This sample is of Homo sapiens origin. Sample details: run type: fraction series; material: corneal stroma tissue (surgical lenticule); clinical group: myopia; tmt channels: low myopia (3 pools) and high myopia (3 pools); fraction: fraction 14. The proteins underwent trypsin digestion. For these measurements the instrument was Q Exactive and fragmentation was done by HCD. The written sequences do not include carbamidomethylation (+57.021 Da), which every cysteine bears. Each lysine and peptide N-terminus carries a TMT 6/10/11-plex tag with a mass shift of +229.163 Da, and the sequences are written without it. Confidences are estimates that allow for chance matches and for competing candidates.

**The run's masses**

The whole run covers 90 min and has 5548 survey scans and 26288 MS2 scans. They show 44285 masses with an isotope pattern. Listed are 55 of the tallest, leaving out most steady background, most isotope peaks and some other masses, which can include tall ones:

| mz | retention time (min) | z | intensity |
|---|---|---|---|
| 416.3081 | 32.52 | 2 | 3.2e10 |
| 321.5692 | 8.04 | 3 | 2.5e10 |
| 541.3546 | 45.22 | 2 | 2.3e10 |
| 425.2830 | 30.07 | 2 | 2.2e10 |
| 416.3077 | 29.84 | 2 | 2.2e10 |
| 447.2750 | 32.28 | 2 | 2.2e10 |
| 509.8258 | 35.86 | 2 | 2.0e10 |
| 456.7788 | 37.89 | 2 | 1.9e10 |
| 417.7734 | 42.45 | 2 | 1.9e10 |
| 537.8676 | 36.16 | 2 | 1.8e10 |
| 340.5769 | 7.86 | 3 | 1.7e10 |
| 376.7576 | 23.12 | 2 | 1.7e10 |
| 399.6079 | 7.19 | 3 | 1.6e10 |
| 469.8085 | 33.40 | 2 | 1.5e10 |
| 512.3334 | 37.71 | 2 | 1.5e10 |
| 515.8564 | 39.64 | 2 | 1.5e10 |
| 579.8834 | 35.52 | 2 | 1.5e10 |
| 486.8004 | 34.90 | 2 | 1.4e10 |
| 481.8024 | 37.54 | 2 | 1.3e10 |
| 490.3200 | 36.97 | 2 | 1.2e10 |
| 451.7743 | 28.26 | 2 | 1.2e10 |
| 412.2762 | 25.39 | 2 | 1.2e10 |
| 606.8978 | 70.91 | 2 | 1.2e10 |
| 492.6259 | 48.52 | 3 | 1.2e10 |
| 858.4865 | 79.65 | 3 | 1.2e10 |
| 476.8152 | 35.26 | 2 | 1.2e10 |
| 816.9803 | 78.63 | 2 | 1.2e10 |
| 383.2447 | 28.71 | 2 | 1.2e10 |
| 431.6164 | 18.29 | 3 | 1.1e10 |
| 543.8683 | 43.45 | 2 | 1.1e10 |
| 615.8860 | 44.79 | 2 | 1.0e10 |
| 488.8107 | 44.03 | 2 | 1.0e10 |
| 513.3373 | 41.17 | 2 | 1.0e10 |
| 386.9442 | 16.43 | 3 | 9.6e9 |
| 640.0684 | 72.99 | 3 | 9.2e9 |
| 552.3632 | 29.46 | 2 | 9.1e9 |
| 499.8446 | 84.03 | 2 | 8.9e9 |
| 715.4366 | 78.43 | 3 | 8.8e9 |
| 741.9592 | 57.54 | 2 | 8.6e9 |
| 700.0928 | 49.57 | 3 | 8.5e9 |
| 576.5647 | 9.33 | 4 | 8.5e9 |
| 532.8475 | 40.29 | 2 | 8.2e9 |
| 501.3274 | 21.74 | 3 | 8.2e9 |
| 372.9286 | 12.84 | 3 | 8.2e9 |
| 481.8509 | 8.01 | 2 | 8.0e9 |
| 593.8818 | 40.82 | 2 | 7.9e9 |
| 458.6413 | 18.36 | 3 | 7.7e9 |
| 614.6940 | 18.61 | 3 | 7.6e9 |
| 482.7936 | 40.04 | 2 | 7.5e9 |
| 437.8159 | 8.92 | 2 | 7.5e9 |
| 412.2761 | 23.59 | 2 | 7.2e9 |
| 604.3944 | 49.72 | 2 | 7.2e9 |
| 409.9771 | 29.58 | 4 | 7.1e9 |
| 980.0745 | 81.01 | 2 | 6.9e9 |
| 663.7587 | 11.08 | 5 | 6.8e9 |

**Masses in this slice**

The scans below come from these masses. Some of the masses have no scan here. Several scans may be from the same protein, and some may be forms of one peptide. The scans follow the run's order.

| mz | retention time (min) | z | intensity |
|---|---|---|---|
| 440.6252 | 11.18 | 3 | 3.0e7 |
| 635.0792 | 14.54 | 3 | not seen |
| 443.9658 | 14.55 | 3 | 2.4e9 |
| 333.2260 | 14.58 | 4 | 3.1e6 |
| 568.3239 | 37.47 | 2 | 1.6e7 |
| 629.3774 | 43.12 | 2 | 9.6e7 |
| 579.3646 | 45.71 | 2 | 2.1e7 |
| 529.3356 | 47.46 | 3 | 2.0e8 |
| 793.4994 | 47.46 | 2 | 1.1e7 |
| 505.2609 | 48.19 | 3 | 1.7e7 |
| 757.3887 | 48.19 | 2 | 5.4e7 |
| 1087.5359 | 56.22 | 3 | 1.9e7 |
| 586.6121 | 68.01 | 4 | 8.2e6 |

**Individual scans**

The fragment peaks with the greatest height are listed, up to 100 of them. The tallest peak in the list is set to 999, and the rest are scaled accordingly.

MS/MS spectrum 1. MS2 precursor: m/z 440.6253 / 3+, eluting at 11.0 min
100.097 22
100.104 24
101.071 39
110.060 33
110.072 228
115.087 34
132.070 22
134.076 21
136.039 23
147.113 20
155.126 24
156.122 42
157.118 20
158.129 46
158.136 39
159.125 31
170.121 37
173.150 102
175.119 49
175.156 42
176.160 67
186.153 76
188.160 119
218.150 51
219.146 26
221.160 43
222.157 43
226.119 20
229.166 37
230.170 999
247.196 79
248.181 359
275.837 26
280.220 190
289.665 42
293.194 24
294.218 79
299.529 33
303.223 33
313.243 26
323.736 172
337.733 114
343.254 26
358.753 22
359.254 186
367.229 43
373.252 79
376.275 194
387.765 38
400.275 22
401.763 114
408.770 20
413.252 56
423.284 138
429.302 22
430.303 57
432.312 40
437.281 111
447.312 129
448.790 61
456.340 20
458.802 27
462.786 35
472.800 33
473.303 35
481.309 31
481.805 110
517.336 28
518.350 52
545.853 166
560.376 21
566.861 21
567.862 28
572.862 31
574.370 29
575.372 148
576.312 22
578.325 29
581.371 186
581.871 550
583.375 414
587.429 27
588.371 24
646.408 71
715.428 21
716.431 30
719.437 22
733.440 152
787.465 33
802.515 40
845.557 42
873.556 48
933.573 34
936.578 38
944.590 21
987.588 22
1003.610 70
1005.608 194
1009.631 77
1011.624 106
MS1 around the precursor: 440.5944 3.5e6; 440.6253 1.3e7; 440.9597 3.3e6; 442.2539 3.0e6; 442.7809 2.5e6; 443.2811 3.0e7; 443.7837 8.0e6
Proposed peptide: KSAGAAK
Chance of being right: 99%
Protein: Histone H1.4 (H1-4, P10412)
Fragment annotation:
230.170  intact tag
376.275  y1
733.440  y6
575.372  y4
447.312  y2
337.733  b2++
401.763  b4++
437.281  b5++
294.218  b1++
373.252  b3++
646.408  y5
518.350  y3
873.556  b5
845.557  a5
802.515  b4
473.303  b6++ isotope
472.800  b6++
587.429  b1
429.302  y2-H2O
715.428  y6-H2O
944.590  b6

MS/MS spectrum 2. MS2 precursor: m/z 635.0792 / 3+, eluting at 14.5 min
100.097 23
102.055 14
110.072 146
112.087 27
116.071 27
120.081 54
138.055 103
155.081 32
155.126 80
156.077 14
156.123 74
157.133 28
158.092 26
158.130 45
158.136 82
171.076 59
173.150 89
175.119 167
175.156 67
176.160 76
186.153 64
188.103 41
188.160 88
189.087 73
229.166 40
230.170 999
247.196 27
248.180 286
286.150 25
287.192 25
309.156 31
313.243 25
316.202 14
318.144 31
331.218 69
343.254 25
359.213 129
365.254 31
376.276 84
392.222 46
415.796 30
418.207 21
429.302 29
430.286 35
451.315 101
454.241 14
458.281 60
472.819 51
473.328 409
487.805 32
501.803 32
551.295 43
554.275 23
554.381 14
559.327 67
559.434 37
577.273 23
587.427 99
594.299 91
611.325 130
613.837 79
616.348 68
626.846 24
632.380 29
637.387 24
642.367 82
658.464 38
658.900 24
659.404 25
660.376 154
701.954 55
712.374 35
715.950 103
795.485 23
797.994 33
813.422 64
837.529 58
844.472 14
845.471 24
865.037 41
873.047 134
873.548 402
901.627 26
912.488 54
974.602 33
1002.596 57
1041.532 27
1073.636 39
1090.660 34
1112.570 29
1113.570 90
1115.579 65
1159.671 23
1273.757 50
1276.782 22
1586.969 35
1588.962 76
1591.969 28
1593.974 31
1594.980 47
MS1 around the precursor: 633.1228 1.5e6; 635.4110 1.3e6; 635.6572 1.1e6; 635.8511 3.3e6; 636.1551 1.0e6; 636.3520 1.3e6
Proposed peptide: KAASGEAKPK
Chance of being right: 99%
Protein: Histone H1.4 (H1-4, P10412) (or a close relative)
Fragment annotation:
230.170  intact tag
473.328  y2
873.548  b5
715.950  b8++
451.315  y4++
587.427  b1
376.276  y1
1002.596  b6
1073.636  b7
658.464  b2
559.434  a1
974.602  a6
501.803  b6++
365.254  b3++
415.796  y3++
901.627  y4
659.404  y9++ isotope
658.900  y9++
102.055  imm E

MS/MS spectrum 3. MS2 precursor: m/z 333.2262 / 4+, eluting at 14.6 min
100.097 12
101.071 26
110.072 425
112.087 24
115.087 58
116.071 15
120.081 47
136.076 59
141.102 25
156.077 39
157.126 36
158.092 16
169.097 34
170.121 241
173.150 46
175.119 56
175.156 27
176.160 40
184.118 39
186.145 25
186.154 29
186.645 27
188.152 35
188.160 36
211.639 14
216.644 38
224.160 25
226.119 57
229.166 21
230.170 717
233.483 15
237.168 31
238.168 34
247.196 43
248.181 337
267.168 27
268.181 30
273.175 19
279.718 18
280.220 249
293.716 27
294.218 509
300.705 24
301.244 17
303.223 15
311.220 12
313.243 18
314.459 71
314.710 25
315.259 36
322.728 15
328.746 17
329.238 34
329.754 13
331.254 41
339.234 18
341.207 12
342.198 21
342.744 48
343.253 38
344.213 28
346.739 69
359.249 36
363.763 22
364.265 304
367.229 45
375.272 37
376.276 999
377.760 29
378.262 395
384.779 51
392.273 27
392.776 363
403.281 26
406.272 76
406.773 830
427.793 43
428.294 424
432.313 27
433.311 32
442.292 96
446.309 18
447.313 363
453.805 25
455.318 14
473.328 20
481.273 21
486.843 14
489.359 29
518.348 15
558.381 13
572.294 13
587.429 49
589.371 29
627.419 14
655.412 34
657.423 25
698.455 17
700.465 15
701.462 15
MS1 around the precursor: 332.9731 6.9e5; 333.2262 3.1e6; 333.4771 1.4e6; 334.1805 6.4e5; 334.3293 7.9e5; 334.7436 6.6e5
Proposed peptide: KPAGAAK
Chance of being right: 98%
Protein: Histone H1.4 (H1-4, P10412) (or a close relative)
Fragment annotation:
376.276  y1
406.773  b4++
230.170  intact tag
294.218  b1++
378.262  b3++
447.313  y2
442.292  b5++
226.119  int PAG
587.429  b1
342.744  b2++
359.249  y1-NH3
224.160  y2++
518.348  y3

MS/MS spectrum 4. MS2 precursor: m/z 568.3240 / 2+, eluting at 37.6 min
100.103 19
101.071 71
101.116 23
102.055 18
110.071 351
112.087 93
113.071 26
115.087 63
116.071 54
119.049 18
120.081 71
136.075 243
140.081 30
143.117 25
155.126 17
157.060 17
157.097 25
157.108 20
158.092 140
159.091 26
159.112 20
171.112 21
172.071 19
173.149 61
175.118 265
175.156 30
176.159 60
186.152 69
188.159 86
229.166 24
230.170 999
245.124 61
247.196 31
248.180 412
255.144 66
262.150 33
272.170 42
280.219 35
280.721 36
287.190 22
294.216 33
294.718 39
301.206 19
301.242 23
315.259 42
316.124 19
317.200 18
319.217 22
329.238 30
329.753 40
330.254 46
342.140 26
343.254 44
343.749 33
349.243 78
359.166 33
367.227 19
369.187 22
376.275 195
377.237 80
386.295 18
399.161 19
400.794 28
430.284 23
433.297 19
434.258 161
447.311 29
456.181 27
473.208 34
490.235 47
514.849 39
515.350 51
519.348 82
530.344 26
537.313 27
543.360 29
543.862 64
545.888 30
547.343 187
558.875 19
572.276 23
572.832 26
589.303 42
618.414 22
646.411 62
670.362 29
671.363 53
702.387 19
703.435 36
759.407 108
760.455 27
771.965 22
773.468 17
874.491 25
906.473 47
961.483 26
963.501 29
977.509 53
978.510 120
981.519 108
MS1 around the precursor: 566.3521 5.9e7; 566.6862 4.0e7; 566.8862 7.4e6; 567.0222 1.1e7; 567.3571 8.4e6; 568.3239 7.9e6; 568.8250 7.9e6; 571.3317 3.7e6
Proposed peptide: FGIVGGNSR
Chance of being right: 99%
Protein: Fibulin-7 (FBLN7, Q53RD9)
Fragment annotation:
230.170  intact tag
175.118  y1
547.343  b3
434.258  b2
158.092  y1-NH3
759.407  y8
112.087  imm R-NH3
519.348  a3
377.237  b1
349.243  a1
120.081  imm F
646.411  b4
245.124  y2-NH3
490.235  y5
589.303  y6
703.435  b5
473.208  y5-NH3
359.166  y3-NH3
262.150  y2
760.455  b6
874.491  b7
572.276  y6-NH3
618.414  a4
157.108  y1-H2O
316.124  int GGNS
702.387  y7

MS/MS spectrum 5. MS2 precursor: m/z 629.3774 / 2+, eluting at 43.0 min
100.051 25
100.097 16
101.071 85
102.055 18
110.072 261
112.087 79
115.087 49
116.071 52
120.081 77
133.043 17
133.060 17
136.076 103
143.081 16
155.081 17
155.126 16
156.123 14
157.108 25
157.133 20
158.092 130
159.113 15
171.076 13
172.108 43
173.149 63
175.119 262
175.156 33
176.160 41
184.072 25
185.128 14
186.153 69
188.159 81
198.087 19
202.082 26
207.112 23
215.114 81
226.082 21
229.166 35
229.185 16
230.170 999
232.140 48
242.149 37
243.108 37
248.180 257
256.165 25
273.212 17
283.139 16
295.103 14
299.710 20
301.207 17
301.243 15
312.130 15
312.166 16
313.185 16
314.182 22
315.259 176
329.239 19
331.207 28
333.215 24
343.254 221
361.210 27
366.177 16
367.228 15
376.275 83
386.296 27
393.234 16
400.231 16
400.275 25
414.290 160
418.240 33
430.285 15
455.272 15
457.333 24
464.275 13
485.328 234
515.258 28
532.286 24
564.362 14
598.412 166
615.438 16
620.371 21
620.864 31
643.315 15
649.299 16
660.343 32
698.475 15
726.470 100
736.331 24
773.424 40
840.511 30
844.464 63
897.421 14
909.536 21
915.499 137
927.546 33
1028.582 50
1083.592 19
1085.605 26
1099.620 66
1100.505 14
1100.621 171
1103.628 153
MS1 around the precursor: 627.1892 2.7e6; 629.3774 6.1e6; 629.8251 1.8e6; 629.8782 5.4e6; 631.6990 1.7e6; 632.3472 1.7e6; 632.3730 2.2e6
Proposed peptide: LAALQNSVGR
Chance of being right: 99%
Protein: Fibulin-7 (FBLN7, Q53RD9)
Fragment annotation:
230.170  intact tag
175.119  y1
485.328  b3
343.254  b1
315.259  a1
598.412  b4
414.290  b2
915.499  y9
158.092  y1-NH3
726.470  b5
101.071  imm Q
215.114  y2-NH3
112.087  imm R-NH3
844.464  y8
232.140  y2
773.424  y7
927.546  b7
418.240  y4
660.343  y6
620.864  parent-NH3++
840.511  b6
331.207  y3
515.258  y5-NH3
386.296  a2
256.165  int AAL
157.108  y1-H2O
532.286  y5
457.333  a3
314.182  y3-NH3
620.371  parent-H2O++
909.536  b7-H2O
313.185  int ALQ
400.231  y4-H2O
698.475  a5
643.315  y6-NH3

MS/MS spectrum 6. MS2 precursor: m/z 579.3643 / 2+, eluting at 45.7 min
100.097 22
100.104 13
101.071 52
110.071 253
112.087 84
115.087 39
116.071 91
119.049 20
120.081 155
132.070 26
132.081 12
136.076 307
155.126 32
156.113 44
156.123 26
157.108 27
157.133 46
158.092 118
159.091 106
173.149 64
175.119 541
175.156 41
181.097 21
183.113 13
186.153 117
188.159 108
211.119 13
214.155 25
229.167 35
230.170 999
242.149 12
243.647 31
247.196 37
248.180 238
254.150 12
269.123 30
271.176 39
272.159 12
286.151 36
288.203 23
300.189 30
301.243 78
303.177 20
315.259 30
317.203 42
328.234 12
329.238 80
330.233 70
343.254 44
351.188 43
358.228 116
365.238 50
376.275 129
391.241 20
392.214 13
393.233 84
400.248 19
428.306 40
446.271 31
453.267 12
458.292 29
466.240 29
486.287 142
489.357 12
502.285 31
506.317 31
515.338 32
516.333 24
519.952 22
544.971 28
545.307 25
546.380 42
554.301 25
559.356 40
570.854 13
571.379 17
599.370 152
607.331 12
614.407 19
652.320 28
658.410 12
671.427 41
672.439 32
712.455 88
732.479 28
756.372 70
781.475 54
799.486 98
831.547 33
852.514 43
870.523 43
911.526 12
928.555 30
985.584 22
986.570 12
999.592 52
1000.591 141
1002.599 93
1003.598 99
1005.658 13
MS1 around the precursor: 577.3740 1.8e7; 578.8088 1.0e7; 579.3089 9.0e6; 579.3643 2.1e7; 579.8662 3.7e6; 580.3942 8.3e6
Proposed peptide: QQLLSAIR
Chance of being right: 99%
Protein: Fibulin-7 (FBLN7, Q53RD9)
Fragment annotation:
230.170  intact tag
175.119  y1
599.370  b3
486.287  b2
158.092  y1-NH3
358.228  b1
799.486  b5
712.455  b4
112.087  imm R-NH3
330.233  a1
781.475  b5-H2O
101.071  imm Q
852.514  b6-H2O
870.523  b6
559.356  y5
271.176  y2-NH3
672.439  y6
446.271  y4
458.292  a2
157.108  y1-H2O
288.203  y2
571.379  a3
570.854  parent-NH3++
272.159  int LSA
254.150  int LSA-H2O

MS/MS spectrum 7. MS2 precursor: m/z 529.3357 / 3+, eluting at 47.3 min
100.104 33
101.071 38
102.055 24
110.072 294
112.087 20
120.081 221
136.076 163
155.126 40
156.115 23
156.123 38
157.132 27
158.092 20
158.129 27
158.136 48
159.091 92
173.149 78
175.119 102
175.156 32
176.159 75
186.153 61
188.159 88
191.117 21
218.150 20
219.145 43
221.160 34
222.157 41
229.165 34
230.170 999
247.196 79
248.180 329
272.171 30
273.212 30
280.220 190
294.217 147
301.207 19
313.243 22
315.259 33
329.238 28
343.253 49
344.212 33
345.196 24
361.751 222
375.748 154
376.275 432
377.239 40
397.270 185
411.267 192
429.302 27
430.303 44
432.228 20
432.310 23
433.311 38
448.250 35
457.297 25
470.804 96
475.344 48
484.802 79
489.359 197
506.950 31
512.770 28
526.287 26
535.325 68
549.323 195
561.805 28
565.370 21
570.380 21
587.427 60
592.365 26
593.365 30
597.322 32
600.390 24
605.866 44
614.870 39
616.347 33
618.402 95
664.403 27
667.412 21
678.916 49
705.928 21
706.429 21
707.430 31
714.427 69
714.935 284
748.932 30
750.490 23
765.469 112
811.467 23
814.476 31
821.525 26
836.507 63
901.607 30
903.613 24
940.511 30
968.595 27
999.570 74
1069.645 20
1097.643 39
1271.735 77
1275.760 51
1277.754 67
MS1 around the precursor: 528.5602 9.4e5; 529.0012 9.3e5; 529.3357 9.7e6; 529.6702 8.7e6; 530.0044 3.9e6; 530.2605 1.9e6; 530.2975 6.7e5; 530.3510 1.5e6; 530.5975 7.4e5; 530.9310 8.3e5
Proposed peptide: KYAFELK
Chance of being right: 99%
Protein: Complement component C9 (C9, P02748) (or a close relative)
Fragment annotation:
230.170  intact tag
376.275  y1
120.081  imm F
489.359  y2
549.323  b5++
411.267  b3++
136.076  imm Y
375.748  b2++
294.217  b1++
765.469  y4
618.402  y3
484.802  b4++
999.570  y6
836.507  y5
587.427  b1
605.866  b6++
1097.643  b5
968.595  b4
821.525  b3
600.390  y3-H2O
102.055  imm E
750.490  b2
1069.645  a5

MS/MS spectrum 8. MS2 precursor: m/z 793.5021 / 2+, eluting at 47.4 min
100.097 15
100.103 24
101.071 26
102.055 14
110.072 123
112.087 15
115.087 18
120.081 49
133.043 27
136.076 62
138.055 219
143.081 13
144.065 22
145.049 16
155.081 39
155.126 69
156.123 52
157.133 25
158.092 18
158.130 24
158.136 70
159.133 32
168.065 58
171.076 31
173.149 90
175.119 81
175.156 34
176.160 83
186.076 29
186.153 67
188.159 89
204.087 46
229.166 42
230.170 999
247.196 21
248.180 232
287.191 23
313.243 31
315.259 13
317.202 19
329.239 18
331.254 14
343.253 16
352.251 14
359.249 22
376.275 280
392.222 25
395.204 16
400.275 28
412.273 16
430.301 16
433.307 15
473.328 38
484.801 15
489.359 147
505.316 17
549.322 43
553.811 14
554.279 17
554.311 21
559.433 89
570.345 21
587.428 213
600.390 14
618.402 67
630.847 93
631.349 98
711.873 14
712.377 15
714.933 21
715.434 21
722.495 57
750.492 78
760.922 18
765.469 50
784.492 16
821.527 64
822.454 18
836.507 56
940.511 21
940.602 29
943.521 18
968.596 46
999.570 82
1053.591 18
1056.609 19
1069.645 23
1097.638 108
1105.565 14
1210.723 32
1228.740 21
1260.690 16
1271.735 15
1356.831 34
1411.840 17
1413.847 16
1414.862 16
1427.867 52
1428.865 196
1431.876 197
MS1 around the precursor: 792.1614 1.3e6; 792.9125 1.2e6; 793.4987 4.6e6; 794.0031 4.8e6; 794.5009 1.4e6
Same neutral mass as scan 7, at another charge and at about the same time. Recurring here: scan 7's b5, b5++, y1, y2, y3, y4, y5 and y6.
Proposed peptide: KYAFELK
Chance of being right: 99%
Protein: Complement component C9 (C9, P02748) (or a close relative)
Fragment annotation:
230.170  intact tag
376.275  y1
587.428  b1
489.359  y2
1097.638  b5
559.433  a1
999.570  y6
750.492  b2
618.402  y3
821.527  b3
136.076  imm Y
722.495  a2
836.507  y5
765.469  y4
120.081  imm F
968.596  b4
549.322  b5++
1210.723  b6
940.602  a4
1069.645  a5
359.249  y1-NH3
784.492  parent-H2O++
484.801  b4++
102.055  imm E
600.390  y3-H2O

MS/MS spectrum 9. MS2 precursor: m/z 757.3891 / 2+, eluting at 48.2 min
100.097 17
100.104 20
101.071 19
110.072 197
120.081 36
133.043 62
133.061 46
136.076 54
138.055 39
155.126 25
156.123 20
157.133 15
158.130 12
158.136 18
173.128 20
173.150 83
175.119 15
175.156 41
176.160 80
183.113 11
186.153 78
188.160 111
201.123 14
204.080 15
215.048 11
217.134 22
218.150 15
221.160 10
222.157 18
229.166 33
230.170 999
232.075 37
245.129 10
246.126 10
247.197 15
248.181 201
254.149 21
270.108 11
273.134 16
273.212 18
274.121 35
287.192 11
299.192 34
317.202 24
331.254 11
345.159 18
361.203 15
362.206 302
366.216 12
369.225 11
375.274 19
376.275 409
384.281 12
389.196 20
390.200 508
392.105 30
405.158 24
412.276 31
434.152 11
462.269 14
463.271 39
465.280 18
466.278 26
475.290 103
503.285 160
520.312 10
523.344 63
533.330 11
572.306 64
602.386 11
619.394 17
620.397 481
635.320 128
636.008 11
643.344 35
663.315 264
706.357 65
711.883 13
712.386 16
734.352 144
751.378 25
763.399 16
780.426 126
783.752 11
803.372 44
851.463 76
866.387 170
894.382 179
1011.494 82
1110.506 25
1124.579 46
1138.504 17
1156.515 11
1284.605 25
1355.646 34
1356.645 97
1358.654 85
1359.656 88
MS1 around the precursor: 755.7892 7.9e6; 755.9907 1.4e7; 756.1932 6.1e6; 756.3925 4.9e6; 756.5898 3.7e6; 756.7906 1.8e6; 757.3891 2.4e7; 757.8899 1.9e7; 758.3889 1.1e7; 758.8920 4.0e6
Proposed peptide: CLCACPFK
Chance of being right: 99%
Protein: Complement component C9 (C9, P02748)
Fragment annotation:
230.170  intact tag
390.200  b1
620.397  y3
376.275  y1
362.206  a1
663.315  b3
894.382  b5
866.387  a5
503.285  b2
734.352  b4
635.320  a3
780.426  y4
475.290  a2
1011.494  y6
851.463  y5
706.357  a4
523.344  y2
133.043  imm C(cam)
1124.579  y7
232.075  int CA
120.081  imm F
274.121  int LC
392.105  int CAC
1110.506  a7
405.158  int CPF
217.134  int PF-CO
345.159  int LCA
1138.504  b7
763.399  y4-NH3
204.080  int CA-CO
602.386  y3-H2O
246.126  int LC-CO
245.129  int PF

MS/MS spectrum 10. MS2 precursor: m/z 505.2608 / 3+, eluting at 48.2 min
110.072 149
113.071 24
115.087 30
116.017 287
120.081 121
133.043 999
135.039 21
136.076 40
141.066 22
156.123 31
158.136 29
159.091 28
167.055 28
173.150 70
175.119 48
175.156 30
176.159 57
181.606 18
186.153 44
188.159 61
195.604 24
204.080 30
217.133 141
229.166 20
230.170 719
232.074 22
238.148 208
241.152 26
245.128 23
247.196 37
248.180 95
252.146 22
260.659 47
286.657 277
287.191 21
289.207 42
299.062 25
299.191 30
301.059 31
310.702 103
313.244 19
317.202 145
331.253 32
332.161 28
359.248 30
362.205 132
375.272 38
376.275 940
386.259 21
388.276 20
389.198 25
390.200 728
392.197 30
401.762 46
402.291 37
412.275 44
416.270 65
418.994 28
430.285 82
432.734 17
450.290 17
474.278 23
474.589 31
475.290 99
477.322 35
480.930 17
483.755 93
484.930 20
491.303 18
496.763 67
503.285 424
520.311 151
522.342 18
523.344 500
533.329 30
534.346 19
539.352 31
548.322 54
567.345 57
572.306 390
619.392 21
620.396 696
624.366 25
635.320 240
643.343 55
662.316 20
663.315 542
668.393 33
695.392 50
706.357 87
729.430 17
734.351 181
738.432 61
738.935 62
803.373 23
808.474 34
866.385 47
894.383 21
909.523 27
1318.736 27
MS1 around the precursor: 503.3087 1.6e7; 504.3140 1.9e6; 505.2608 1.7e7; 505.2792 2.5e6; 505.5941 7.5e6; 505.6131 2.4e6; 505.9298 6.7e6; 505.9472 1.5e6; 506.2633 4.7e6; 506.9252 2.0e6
The same neutral mass as scan 9, in a different charge state and at about the same time. Shared peaks include that scan's b1, b2, b3, b4, b5, y1, y2 and y3.
Proposed peptide: CLCACPFK
Chance of being right: 99%
Protein: Complement component C9 (C9, P02748)
Fragment annotation:
133.043  imm C(cam)
376.275  y1
390.200  b1
230.170  intact tag
620.396  y3
663.315  b3
523.344  y2
503.285  b2
635.320  a3
734.351  b4
217.133  int PF-CO
362.205  a1
120.081  imm F
310.702  y3++
475.290  a2
706.357  a4
866.385  a5
359.248  y1-NH3
204.080  int CA-CO
245.128  int PF
232.074  int CA
894.383  b5

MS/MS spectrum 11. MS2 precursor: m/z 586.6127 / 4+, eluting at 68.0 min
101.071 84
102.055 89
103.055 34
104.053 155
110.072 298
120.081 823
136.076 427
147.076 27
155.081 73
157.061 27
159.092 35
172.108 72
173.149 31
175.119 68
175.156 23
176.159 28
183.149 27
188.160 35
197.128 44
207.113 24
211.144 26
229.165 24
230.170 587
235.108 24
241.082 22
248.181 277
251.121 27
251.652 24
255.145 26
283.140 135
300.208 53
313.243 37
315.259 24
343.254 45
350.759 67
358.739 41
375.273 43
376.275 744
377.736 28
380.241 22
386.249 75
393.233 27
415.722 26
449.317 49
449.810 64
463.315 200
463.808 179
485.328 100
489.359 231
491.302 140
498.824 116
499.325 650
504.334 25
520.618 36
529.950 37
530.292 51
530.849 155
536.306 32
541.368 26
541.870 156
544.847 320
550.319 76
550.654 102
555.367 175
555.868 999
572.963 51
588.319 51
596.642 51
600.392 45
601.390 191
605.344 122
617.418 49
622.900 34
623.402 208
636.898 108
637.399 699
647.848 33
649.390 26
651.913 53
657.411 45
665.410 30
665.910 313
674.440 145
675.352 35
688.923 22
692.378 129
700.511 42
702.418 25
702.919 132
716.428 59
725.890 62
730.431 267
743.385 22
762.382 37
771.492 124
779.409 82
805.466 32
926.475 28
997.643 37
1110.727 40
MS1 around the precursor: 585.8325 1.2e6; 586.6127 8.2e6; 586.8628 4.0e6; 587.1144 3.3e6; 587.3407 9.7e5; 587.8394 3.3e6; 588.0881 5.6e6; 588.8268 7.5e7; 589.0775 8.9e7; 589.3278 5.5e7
Proposed peptide: LKPQYLEELPGQLK
Chance of being right: 99%
Protein: Glutathione S-transferase Mu 3 (GSTM3, P21266)
Fragment annotation:
376.275  y1
230.170  intact tag
136.076  imm Y
544.847  b5++
665.910  b7++
730.431  b8++
489.359  y2
463.315  b4++
601.390  b6++
674.440  y4
283.140  int PGQ
771.492  y5
102.055  imm E
101.071  imm Q
386.249  y5++
350.759  b2++
617.418  y3
657.411  y4-NH3
343.254  b1
600.392  y3-NH3
700.511  b2
377.736  y5-NH3++
315.259  a1

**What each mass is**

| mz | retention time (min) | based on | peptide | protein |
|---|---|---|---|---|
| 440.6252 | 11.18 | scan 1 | KSAGAAK | H1-4 |
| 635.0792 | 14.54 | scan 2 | KAASGEAKPK | H1-4 (or a close relative) |
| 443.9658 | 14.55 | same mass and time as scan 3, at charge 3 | KPAGAAK | H1-4 (or a close relative) |
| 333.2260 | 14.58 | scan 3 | KPAGAAK | H1-4 (or a close relative) |
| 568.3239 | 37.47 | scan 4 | FGIVGGNSR | FBLN7 |
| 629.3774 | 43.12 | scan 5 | LAALQNSVGR | FBLN7 |
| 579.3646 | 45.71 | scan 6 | QQLLSAIR | FBLN7 |
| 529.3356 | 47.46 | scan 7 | KYAFELK | C9 (or a close relative) |
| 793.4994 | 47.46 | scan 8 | KYAFELK | C9 (or a close relative) |
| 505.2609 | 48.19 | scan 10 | CLCACPFK | C9 |
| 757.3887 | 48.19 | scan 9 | CLCACPFK | C9 |
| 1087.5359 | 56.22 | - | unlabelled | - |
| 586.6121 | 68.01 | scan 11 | LKPQYLEELPGQLK | GSTM3 |

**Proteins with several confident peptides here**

- Scans 1, 2 and 3: 3 peptides of Histone H1.4 (H1-4, P10412). These scans cover residues 26-32, 110-119 and 130-136 of its 219 residues. 2 of the peptides could also come from a close relative.
- Scans 4, 5 and 6: 3 peptides of Fibulin-7 (FBLN7, Q53RD9). These scans cover residues 31-38, 62-71 and 373-381 of its 439 residues.
- Scans 7, 8, 9 and 10: 2 peptides of Complement component C9 (C9, P02748). These scans cover residues 435-441 and 526-533 of its 559 residues. 1 of the peptides could also come from a close relative.